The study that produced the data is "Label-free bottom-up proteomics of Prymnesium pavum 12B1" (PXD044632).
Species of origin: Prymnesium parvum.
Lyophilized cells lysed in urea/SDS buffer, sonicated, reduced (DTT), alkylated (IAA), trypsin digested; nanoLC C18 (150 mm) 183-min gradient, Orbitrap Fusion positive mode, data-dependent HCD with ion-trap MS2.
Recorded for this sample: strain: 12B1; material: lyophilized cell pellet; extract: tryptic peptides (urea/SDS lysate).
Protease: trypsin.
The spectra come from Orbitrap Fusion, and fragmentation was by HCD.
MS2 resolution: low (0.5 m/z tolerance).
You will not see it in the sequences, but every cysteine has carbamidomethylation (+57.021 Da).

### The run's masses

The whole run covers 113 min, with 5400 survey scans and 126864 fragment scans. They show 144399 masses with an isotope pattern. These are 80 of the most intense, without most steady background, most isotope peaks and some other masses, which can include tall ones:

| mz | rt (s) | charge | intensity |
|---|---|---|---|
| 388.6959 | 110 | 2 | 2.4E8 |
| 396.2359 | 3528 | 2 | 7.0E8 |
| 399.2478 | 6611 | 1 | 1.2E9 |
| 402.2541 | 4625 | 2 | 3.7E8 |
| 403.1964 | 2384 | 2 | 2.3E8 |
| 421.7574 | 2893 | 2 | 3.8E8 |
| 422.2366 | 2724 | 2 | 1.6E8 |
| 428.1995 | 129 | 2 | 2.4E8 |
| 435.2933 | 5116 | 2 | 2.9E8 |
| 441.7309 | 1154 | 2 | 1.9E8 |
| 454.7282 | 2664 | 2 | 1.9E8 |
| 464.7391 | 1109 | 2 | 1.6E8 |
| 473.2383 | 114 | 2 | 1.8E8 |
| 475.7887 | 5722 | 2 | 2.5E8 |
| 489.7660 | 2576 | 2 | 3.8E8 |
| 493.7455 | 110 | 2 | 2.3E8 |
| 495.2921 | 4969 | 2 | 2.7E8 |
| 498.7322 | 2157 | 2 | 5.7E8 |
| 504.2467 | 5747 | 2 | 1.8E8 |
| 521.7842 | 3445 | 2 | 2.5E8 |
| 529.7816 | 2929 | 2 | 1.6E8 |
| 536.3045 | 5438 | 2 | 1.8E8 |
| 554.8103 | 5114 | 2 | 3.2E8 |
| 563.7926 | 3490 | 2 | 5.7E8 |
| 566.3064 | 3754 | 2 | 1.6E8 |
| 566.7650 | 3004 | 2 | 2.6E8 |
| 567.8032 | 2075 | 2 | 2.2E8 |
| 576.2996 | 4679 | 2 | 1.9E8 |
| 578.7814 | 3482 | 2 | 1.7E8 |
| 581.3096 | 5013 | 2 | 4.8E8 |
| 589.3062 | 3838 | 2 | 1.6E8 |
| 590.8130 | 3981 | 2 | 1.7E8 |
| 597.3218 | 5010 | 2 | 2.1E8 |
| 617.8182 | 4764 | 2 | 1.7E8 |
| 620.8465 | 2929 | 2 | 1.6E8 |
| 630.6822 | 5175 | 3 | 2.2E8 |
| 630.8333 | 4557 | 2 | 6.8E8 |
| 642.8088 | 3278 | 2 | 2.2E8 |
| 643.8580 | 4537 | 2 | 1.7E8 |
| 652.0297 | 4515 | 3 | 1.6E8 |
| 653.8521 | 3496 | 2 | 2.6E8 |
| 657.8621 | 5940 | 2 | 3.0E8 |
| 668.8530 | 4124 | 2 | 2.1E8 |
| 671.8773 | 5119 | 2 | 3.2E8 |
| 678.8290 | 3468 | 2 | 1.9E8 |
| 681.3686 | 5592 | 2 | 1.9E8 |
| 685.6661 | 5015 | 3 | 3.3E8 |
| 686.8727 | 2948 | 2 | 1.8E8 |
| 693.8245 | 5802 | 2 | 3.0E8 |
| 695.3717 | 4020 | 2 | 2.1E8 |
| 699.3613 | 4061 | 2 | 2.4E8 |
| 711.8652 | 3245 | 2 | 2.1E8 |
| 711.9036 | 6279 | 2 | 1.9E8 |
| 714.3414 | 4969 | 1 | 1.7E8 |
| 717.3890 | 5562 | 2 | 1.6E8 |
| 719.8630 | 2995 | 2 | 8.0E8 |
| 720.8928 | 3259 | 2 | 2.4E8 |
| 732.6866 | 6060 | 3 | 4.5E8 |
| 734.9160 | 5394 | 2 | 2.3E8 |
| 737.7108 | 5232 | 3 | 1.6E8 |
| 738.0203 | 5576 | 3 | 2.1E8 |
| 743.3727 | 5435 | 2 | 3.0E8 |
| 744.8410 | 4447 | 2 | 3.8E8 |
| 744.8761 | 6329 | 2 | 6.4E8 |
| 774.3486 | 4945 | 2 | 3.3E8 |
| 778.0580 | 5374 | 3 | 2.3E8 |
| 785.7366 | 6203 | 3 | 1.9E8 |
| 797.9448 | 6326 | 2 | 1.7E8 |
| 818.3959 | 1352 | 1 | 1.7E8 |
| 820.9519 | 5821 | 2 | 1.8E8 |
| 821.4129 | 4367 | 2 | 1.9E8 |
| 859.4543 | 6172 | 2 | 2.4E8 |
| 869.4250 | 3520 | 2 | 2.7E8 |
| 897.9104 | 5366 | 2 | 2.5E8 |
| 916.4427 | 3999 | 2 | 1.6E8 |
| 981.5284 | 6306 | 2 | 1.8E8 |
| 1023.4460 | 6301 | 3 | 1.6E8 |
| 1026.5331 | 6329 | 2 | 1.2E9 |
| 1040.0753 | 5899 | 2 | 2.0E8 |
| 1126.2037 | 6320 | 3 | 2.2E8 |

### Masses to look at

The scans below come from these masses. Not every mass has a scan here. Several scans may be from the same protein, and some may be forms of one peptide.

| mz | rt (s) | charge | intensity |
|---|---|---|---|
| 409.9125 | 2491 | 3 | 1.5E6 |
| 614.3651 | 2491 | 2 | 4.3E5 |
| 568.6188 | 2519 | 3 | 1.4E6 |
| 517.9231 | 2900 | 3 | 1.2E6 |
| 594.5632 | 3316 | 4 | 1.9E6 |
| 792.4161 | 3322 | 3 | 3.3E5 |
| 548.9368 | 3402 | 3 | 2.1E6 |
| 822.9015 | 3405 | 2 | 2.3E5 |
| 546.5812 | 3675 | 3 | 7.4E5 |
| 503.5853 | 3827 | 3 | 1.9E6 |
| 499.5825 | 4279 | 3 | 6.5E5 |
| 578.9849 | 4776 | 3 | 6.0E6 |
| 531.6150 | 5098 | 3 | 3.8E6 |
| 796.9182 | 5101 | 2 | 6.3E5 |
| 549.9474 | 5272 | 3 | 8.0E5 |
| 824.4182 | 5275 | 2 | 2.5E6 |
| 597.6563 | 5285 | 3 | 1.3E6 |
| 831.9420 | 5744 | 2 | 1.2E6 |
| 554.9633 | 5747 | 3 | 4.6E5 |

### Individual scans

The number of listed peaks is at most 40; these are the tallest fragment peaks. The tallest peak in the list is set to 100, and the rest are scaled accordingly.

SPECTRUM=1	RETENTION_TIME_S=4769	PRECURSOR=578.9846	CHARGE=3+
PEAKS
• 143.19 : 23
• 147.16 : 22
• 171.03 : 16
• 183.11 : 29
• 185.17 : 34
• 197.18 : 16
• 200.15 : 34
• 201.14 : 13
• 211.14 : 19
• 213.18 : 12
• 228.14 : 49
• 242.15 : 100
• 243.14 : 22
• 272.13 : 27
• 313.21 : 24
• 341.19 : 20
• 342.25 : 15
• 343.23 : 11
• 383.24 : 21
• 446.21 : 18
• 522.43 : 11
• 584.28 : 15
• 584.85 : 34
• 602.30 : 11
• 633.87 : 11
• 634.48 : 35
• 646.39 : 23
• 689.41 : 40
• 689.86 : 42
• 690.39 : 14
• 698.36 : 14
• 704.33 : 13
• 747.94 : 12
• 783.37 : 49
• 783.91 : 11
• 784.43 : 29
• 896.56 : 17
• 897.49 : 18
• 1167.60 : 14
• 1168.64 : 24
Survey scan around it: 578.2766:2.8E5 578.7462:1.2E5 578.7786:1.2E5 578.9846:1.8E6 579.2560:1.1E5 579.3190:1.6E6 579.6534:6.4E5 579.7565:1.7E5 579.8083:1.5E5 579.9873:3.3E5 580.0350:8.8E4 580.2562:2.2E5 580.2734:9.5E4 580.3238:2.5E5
Fragment annotation: 147.16 y1 | 242.15 b3 | 313.21 a4 or b7^2+ | 341.19 b4 | 446.21 y4 | 584.28 y11^2+ | 633.87 y12^2+ | 646.39 y6 | 698.36 y13^2+ | 783.37 y7 | 896.56 y8 | 1167.60 y11
Call: AGLVQVGDVIHTVNGQK
Match probability: 99%
From: PDZ domain-containing protein (AB1Y20_008294, A0AB34ITX8)

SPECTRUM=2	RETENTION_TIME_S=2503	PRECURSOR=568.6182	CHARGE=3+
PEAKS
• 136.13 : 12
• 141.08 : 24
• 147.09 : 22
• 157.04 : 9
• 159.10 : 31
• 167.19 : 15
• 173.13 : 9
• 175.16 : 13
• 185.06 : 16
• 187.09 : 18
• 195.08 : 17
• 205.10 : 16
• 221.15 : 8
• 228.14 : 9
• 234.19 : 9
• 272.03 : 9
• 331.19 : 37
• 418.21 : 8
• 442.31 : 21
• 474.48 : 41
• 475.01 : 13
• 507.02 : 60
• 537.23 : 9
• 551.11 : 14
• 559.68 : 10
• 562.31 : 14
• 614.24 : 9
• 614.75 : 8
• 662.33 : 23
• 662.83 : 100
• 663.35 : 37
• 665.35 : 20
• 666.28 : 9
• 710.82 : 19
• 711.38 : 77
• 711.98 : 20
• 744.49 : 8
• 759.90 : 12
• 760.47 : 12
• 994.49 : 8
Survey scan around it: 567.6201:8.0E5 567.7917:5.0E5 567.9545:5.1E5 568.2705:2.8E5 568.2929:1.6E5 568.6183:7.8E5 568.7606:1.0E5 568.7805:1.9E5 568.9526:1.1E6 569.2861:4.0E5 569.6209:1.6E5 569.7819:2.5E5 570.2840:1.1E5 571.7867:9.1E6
Fragment annotation: 147.09 y1 | 159.10 immonium W | 187.09 b2 | 234.19 y2 | 331.19 y3 | 418.21 y4 | 474.48 y13^3+ | 507.02 b10^2+ or y14^3+ | 614.24 y11^2+ | 662.83 y12^2+ | 710.82 y13^2+
Call: ADPPPPRPNAWSSPSK
Match probability: 99%
From: PDZ domain-containing protein (AB1Y20_008294, A0AB34ITX8)

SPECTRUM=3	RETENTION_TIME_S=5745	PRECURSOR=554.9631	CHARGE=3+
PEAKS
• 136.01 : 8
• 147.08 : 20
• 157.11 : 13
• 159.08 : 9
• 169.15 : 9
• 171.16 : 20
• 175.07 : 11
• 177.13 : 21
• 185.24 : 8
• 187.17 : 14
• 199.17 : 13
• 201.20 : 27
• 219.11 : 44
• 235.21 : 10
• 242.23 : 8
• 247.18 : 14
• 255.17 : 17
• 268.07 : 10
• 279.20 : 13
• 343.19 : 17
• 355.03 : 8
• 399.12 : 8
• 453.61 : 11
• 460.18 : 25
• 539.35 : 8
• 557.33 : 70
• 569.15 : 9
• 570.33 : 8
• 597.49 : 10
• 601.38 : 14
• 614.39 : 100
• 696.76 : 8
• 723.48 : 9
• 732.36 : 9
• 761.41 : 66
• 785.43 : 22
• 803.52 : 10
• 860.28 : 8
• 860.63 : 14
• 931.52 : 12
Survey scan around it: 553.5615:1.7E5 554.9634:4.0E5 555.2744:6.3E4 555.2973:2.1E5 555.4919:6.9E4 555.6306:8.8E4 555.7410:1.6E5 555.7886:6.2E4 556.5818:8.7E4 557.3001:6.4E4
Fragment annotation: 157.11 y1-H2O | 175.07 y1 | 187.17 y3^2+ | 219.11 a2 | 247.18 b2 | 255.17 y2-NH3 | 279.20 y5^2+ | 460.18 y4 | 539.35 y5-H2O | 557.33 y5 | 601.38 b6-H2O | 614.39 y6 | 696.76 b14^2+ | 732.36 b7 | 761.41 y7 | 785.43 b8-H2O | 803.52 b8 | 860.63 y8 | 931.52 y9
Call: VFSPSTIAVFGPSTPR
Match probability: 99%
From: L-threonine 3-dehydrogenase, mitochondrial (AB1Y20_014055, A0AB34IFW9)

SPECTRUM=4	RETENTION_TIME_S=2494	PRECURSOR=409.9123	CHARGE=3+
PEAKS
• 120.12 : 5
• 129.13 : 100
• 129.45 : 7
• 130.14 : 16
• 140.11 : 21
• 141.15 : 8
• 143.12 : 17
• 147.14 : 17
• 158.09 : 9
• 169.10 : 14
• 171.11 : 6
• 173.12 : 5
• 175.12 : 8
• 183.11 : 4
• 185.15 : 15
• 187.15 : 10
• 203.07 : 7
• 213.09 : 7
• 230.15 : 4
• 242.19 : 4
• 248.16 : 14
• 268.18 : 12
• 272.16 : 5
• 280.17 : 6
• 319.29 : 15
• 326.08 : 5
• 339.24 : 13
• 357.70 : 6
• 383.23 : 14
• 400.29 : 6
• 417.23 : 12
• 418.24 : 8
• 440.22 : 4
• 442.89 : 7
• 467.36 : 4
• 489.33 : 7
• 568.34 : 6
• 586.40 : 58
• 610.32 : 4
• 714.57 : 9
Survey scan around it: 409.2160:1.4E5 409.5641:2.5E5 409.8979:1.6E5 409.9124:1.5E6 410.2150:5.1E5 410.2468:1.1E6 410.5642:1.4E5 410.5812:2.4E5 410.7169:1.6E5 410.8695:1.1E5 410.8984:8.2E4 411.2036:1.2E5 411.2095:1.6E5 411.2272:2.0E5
Fragment annotation: 129.13 y1-H2O | 147.14 y1 | 203.07 a2 | 213.09 b2-H2O | 230.15 y2-H2O | 248.16 y2 | 319.29 y3 | 357.70 y7^2+ | 383.23 b4-H2O | 400.29 y4-H2O | 442.89 y9^2+ | 489.33 y5 | 568.34 y6-H2O | 586.40 y6 | 714.57 y7
Call: ETLGLKPAVATK
Match probability: 99%
From: PDZ domain-containing protein (AB1Y20_005704, A0AB34J0D3)

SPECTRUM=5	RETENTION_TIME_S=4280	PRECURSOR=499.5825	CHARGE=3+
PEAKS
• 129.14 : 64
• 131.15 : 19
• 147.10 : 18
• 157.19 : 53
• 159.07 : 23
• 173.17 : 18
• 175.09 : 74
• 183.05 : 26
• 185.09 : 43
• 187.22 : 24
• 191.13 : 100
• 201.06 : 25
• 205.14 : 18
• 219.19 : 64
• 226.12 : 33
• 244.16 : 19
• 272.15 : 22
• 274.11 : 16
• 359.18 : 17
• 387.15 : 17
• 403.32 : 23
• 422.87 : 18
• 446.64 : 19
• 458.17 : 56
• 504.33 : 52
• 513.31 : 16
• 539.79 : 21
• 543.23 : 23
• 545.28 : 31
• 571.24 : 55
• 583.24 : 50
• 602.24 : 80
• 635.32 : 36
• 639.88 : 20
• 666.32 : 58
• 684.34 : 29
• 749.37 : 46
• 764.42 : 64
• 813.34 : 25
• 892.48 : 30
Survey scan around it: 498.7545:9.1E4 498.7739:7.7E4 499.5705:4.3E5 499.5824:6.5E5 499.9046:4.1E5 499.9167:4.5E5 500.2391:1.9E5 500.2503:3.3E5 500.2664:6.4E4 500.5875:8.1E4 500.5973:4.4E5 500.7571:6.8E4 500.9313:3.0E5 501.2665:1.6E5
Fragment annotation: 157.19 y1-H2O | 175.09 y1 | 191.13 a2 | 201.06 b2-H2O | 219.19 b2 | 272.15 y2-H2O | 403.32 y3 | 422.87 b8-H2O^2+ | 446.64 y7^2+ | 504.33 y4 | 539.79 y9^2+ | 583.24 y10^2+ | 635.32 y5 | 639.88 y11^2+ | 764.42 y6 | 892.48 y7
Call: FALSADKEMTLDR
Match probability: 99%
From: Calmodulin (AB1Y20_003034, A0AB34JAQ5)

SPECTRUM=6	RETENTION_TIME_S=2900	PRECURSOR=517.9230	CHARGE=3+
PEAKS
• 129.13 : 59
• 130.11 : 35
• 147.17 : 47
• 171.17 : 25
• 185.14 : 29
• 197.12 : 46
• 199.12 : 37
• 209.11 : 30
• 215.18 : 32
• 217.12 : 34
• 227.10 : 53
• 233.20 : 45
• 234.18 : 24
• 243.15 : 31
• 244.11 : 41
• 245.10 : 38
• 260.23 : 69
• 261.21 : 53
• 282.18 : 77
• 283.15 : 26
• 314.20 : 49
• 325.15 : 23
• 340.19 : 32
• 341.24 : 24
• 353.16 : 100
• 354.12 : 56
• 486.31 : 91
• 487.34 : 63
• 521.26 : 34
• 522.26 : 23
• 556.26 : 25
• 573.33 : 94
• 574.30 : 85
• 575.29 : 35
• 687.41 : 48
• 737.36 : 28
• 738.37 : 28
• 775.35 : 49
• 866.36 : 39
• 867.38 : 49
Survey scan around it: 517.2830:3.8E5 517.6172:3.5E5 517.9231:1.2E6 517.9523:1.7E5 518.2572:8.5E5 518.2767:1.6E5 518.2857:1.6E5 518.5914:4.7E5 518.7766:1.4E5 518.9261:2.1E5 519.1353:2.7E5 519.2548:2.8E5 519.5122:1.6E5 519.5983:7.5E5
Fragment annotation: 129.13 y1-H2O | 147.17 y1 | 260.23 y2 | 282.18 b3 | 325.15 a4 | 353.16 b4 | 486.31 y4 | 521.26 b6 | 556.26 y5-NH3 | 573.33 y5 | 737.36 b8 | 866.36 b9
Call: SGHAPATDELSPELK
Match probability: 99%
From: PDZ domain-containing protein (AB1Y20_005704, A0AB34J0D3)

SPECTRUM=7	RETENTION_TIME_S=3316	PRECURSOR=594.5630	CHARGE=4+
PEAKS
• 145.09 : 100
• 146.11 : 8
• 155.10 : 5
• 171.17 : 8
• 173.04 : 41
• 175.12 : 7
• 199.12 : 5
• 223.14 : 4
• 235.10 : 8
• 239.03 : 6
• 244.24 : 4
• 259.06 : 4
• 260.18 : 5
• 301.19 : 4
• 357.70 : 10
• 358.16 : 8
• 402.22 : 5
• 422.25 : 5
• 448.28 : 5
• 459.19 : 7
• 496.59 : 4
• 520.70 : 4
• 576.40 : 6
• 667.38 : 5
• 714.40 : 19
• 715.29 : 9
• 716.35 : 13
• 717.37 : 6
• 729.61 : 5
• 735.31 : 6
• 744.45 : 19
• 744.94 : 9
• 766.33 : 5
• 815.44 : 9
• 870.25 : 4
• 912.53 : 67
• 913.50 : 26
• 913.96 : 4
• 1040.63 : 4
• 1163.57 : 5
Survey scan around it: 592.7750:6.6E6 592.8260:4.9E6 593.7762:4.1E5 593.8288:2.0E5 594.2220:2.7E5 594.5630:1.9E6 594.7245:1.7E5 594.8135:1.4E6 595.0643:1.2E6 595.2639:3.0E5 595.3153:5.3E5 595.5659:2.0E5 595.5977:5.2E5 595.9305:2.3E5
Fragment annotation: 145.09 a2 | 155.10 b2-H2O | 173.04 b2 | 175.12 y1 | 260.18 b3 | 357.70 y6^2+ | 402.22 y3 | 667.38 y12^2+ | 714.40 y6 | 715.29 y6 iso1 | 744.45 y14^2+ | 815.44 y7 | 912.53 y8 | 913.50 y8 iso1 | 1040.63 y9
Call: TASGIGYHTPGPPVKPTPTNLNR
Match probability: 99%
From: Cation-transporting P-type ATPase N-terminal domain-containing protein (AB1Y20_012742, A0AB34IM98)

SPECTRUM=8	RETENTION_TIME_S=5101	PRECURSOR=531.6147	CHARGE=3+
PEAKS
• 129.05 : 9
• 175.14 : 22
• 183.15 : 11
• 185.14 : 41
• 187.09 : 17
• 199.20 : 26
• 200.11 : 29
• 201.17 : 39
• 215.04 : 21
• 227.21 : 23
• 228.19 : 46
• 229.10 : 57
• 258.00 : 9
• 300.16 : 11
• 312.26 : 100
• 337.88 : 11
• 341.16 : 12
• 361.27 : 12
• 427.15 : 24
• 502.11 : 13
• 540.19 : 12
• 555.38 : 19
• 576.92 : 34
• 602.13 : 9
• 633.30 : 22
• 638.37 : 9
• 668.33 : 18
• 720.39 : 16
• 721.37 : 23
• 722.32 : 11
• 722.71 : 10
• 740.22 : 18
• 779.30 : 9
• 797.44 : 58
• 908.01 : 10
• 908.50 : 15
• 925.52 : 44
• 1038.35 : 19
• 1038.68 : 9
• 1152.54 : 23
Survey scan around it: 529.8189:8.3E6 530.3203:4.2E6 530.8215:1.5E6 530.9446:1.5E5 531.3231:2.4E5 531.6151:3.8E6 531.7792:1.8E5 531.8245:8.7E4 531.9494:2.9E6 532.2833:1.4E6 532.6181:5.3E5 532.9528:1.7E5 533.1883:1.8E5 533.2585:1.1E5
Fragment annotation: 175.14 y1 | 201.17 a2 | 229.10 b2 | 300.16 a3 | 312.26 y2 | 427.15 y3 | 540.19 y4 | 555.38 b5 | 576.92 y9^2+ | 633.30 y10^2+ | 668.33 y5 or b6 | 740.22 y12^2+ | 797.44 y6 | 908.50 y7-NH3 or b8-NH3 | 925.52 y7 or b8 | 1038.35 y8 | 1152.54 y9
Call: LDVINLQEQLDHR
Match probability: 99%
From: Uncharacterized protein (AB1Y20_004360, A0AB34IY88)

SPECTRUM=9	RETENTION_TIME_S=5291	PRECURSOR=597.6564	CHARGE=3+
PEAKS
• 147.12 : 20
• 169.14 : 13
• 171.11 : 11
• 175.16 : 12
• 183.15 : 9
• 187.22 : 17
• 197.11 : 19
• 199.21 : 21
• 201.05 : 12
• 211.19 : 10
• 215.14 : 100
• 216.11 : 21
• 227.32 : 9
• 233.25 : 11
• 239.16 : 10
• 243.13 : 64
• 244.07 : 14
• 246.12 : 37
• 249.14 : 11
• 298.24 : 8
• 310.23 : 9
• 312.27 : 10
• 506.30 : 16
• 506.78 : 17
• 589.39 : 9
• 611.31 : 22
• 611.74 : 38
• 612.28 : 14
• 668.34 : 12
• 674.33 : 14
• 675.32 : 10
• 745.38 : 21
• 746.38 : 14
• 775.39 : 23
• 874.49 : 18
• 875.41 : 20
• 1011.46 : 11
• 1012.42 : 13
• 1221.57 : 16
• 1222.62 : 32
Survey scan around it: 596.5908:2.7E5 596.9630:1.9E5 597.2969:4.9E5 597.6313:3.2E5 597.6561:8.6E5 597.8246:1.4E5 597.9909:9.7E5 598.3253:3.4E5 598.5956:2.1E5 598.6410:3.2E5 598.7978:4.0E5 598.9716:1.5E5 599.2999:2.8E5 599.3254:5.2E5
Fragment annotation: 175.16 y1 | 215.14 a2 | 243.13 b2 | 246.12 y2 | 506.30 y9^2+ | 611.74 y11^2+ | 668.34 y12^2+ | 674.33 y6 | 745.38 y7 | 775.39 y14^2+ | 874.49 y8 | 1011.46 y9 | 1221.57 y11
Call: LELTLPLHEAAVEEAR
Match probability: 99%
From: PDZ domain-containing protein (AB1Y20_005704, A0AB34J0D3)

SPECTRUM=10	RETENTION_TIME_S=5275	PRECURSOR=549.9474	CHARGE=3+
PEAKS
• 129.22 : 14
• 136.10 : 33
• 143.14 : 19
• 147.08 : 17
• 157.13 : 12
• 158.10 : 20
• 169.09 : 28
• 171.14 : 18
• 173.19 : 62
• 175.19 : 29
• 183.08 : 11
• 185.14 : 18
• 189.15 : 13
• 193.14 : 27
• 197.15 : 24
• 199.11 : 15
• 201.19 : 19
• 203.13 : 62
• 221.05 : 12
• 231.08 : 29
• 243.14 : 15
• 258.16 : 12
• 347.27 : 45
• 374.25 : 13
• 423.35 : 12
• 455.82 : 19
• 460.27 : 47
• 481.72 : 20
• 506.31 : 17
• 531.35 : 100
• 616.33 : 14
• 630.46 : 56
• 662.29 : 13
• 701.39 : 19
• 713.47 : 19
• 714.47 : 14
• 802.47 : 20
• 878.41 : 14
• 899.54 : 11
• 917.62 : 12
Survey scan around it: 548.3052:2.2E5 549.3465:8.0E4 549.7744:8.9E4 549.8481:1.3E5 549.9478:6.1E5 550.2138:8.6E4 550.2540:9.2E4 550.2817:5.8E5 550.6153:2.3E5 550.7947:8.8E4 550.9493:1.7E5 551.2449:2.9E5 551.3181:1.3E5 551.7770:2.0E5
Fragment annotation: 157.13 y1-H2O | 158.10 y1-NH3 | 175.19 y1 | 203.13 a2 | 231.08 b2 | 258.16 y2-H2O | 347.27 y3 | 460.27 y4 | 531.35 y5 | 630.46 y6 or y12^2+ | 701.39 y7 | 802.47 y8 | 899.54 y9-H2O | 917.62 y9
Call: MVTGDNLDTAVAIATR
Match probability: 99%
From: Cation-transporting P-type ATPase N-terminal domain-containing protein (AB1Y20_012742, A0AB34IM98)

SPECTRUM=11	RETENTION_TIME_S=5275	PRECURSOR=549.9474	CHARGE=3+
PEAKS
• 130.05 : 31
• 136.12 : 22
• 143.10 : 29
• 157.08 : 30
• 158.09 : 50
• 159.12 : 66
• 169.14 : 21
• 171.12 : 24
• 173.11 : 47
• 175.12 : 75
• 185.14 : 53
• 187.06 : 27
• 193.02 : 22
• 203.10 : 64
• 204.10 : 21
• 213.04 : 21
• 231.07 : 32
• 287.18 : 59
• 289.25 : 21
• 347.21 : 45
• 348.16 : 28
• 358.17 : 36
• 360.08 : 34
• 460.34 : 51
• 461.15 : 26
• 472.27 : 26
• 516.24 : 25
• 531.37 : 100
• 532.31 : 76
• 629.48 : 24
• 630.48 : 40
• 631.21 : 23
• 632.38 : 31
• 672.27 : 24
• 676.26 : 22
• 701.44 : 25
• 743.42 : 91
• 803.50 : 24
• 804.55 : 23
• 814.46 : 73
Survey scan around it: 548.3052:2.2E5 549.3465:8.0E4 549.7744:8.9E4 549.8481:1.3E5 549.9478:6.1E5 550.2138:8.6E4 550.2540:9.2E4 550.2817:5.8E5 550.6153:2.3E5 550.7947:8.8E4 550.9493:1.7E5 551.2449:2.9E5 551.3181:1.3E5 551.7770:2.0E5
The same precursor as scan 10 and at about the same time. Shared peaks include that scan's b2, y1, y3, y4, y5 and y7.
Fragment annotation: 157.08 y1-H2O | 175.12 y1 | 203.10 a2 | 213.04 b2-H2O | 231.07 b2 | 347.21 y3 | 460.34 y4 | 516.24 y10^2+ | 531.37 y5 | 630.48 y6 or y12^2+ | 701.44 y7
Call: MVTGDNLDTAVAIATR
Match probability: 99%
From: Cation-transporting P-type ATPase N-terminal domain-containing protein (AB1Y20_012742, A0AB34IM98)

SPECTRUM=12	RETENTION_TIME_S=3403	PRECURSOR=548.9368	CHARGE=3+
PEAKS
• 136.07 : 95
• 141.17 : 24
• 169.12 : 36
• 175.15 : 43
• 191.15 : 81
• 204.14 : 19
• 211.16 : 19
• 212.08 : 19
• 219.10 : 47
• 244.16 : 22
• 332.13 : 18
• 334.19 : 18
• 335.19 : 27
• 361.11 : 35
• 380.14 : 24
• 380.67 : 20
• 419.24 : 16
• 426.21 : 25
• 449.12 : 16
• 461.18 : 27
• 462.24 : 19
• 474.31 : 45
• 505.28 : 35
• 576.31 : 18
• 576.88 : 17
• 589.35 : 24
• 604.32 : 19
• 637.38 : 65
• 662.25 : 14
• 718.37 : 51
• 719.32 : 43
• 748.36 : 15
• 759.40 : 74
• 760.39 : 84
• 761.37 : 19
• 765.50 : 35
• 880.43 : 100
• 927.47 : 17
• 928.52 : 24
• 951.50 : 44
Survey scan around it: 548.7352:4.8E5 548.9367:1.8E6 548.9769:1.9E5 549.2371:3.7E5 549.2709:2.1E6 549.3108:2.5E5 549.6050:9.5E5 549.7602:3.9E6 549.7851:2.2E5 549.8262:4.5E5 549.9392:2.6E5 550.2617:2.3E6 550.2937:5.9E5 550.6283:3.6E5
Fragment annotation: 136.07 immonium Y | 175.15 y1 | 380.14 y6^2+ | 419.24 y3 | 426.21 b4 | 589.35 b5 | 662.25 y5 | 718.37 b6 | 759.40 y6 | 927.47 y8
Call: KEPAYEPAPNEIMR
Match probability: 99%
From: PDZ domain-containing protein (AB1Y20_008294, A0AB34ITX8)

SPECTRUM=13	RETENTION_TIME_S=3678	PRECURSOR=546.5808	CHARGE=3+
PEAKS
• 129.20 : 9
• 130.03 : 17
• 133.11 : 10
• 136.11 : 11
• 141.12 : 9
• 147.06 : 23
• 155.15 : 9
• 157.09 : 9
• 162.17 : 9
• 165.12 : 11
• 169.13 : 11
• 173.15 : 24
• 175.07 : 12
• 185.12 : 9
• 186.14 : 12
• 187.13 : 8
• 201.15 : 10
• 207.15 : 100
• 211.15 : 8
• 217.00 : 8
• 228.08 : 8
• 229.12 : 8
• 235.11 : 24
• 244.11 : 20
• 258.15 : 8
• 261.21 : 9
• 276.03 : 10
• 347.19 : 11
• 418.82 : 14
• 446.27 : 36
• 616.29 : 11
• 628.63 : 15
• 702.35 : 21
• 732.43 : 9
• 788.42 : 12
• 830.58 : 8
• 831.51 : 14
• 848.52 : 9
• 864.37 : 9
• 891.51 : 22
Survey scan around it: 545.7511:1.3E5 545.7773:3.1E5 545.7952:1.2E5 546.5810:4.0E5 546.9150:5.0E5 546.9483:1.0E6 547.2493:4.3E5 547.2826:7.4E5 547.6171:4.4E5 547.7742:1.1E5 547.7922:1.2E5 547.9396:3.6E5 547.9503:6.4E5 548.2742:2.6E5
Fragment annotation: 147.06 y1 | 207.15 a2 | 217.00 b2-H2O | 235.11 b2 | 258.15 y2-H2O | 276.03 y2 | 347.19 y3 | 702.35 y12^2+ | 788.42 y7
Call: SFFCNGHVQVDAEK
Match probability: 90%
From: leucine--tRNA ligase (AB1Y20_009959, A0AB34K324)

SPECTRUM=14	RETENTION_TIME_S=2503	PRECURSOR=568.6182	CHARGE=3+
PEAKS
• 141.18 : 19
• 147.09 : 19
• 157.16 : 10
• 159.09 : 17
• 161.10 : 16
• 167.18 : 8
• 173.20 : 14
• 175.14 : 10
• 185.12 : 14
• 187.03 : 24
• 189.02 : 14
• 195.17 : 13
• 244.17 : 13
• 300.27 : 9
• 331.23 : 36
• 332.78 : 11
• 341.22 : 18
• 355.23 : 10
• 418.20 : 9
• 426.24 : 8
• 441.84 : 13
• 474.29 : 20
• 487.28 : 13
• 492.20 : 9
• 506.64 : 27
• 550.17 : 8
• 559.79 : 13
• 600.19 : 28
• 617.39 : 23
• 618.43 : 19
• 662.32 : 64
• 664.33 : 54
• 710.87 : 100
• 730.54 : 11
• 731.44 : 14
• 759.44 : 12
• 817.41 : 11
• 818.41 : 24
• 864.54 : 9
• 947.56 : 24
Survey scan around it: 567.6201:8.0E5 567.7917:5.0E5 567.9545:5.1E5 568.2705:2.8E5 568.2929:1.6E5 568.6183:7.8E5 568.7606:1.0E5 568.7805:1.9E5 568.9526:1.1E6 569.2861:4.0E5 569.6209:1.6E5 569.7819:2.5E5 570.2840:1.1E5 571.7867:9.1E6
Same precursor as scan 2 and at about the same time. Shared peaks include scan 2's b2, y1, y3, y4 and y13^2+.
Fragment annotation: 147.09 y1 | 159.09 immonium W | 187.03 b2 | 331.23 y3 | 418.20 y4 | 487.28 y9^2+ or y5-H2O | 600.19 b11^2+ | 662.32 y12^2+ | 710.87 y13^2+ | 731.44 b7 | 759.44 y14^2+ | 817.41 y15^2+
Call: ADPPPPRPNAWSSPSK
Match probability: 99%
From: PDZ domain-containing protein (AB1Y20_008294, A0AB34ITX8)

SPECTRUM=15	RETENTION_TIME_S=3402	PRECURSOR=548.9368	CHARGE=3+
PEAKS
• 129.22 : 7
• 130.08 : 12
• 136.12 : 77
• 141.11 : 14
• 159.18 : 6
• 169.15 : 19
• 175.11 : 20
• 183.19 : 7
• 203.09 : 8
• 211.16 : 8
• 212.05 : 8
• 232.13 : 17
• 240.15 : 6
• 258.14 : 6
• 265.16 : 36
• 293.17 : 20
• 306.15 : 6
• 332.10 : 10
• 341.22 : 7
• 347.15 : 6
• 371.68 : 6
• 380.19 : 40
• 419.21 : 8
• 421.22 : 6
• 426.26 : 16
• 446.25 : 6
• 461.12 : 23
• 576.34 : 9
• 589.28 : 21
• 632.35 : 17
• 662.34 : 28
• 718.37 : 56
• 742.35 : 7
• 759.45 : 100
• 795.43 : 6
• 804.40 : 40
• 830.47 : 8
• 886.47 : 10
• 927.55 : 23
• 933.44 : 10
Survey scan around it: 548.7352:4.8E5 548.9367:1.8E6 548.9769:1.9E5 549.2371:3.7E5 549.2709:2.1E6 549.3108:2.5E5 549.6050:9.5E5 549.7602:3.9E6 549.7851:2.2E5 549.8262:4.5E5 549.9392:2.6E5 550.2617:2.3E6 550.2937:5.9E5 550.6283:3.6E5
The same precursor as scan 12 and at about the same time. Shared peaks include scan 12's b5, b6, y1, y3, y5, y6, y6^2+ and y8.
Fragment annotation: 136.12 immonium Y | 175.11 y1 | 240.15 b2-H2O | 258.14 b2 | 306.15 y2 | 380.19 y6^2+ | 419.21 y3 | 426.26 b4 | 589.28 b5 | 662.34 y5 | 718.37 b6 | 742.35 y6-NH3 | 759.45 y6 | 830.47 y7 | 886.47 b8 | 927.55 y8
Call: KEPAYEPAPNEIMR
Match probability: 99%
From: PDZ domain-containing protein (AB1Y20_008294, A0AB34ITX8)

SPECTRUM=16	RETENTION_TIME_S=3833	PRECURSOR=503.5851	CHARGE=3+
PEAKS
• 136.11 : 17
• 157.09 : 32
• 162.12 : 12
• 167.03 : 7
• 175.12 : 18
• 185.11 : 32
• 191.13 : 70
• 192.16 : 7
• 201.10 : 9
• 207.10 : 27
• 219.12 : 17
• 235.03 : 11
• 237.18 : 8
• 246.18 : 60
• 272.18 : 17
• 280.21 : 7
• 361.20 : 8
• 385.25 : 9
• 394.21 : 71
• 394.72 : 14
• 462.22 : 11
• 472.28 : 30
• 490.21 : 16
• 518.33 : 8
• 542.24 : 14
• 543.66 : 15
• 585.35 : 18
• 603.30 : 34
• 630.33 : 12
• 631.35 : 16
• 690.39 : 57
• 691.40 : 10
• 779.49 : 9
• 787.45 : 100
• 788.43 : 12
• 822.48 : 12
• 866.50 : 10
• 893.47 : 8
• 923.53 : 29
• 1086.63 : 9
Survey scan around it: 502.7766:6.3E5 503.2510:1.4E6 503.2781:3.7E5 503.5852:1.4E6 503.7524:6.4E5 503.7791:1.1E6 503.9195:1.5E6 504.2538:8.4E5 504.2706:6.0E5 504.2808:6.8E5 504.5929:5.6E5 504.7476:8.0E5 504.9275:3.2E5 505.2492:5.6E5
Fragment annotation: 136.11 immonium Y | 157.09 y1-H2O | 175.12 y1 | 207.10 a2 | 235.03 b2 | 272.18 y2 | 385.25 y3 | 394.21 b8^2+ | 462.22 y9^2+ | 472.28 y4 | 543.66 y10^2+ | 585.35 y5 | 779.49 y7 | 787.45 b8 | 788.43 b8 iso1 | 866.50 y8 | 923.53 y9 | 1086.63 y10
Call: FSSTYGSGHISLPR
Match probability: 99%
From: Cation-transporting P-type ATPase N-terminal domain-containing protein (AB1Y20_012742, A0AB34IM98)

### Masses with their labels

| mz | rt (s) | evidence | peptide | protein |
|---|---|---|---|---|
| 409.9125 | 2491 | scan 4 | ETLGLKPAVATK | PDZ domain-containing protein (A0AB34J0D3) |
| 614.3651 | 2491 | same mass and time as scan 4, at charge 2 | ETLGLKPAVATK | PDZ domain-containing protein (A0AB34J0D3) |
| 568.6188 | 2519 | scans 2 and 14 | ADPPPPRPNAWSSPSK | PDZ domain-containing protein (A0AB34ITX8) |
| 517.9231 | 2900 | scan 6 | SGHAPATDELSPELK | PDZ domain-containing protein (A0AB34J0D3) |
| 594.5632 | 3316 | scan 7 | TASGIGYHTPGPPVKPTPTNLNR | Cation-transporting P-type ATPase N-terminal domain-containing protein (A0AB34IM98) |
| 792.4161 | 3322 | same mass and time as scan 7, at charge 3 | TASGIGYHTPGPPVKPTPTNLNR | Cation-transporting P-type ATPase N-terminal domain-containing protein (A0AB34IM98) |
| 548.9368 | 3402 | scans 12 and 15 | KEPAYEPAPNEIMR | PDZ domain-containing protein (A0AB34ITX8) |
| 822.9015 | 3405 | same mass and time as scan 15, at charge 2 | KEPAYEPAPNEIMR | PDZ domain-containing protein (A0AB34ITX8) |
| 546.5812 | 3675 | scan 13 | SFFCNGHVQVDAEK | leucine--tRNA ligase (A0AB34K324) |
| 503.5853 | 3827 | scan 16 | FSSTYGSGHISLPR | Cation-transporting P-type ATPase N-terminal domain-containing protein (A0AB34IM98) |
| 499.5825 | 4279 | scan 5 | FALSADKEMTLDR | Calmodulin (A0AB34JAQ5) |
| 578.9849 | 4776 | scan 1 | AGLVQVGDVIHTVNGQK | PDZ domain-containing protein (A0AB34ITX8) |
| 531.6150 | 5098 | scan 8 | LDVINLQEQLDHR | Uncharacterized protein (A0AB34IY88) |
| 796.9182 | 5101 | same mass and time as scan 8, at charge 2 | LDVINLQEQLDHR | Uncharacterized protein (A0AB34IY88) |
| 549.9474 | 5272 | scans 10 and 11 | MVTGDNLDTAVAIATR | Cation-transporting P-type ATPase N-terminal domain-containing protein (A0AB34IM98) |
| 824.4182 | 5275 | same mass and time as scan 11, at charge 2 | MVTGDNLDTAVAIATR | Cation-transporting P-type ATPase N-terminal domain-containing protein (A0AB34IM98) |
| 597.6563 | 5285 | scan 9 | LELTLPLHEAAVEEAR | PDZ domain-containing protein (A0AB34J0D3) |
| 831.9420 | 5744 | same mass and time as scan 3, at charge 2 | VFSPSTIAVFGPSTPR | L-threonine 3-dehydrogenase, mitochondrial (A0AB34IFW9) |
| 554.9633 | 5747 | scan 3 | VFSPSTIAVFGPSTPR | L-threonine 3-dehydrogenase, mitochondrial (A0AB34IFW9) |

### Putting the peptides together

- Scans 1, 2, 12, 14 and 15: 3 peptides of PDZ domain-containing protein (AB1Y20_008294, A0AB34ITX8). These scans cover residues 86-99, 135-151 and 209-224 of its 718 residues.
- Scans 4, 6 and 9: 3 peptides of PDZ domain-containing protein (AB1Y20_005704, A0AB34J0D3). These scans cover residues 176-190, 265-280 and 438-449 of its 642 residues.
- Scans 7, 10, 11 and 16: 3 peptides of Cation-transporting P-type ATPase N-terminal domain-containing protein (AB1Y20_012742, A0AB34IM98). These scans cover residues 629-644, 1050-1063 and 1080-1102 of its 1106 residues.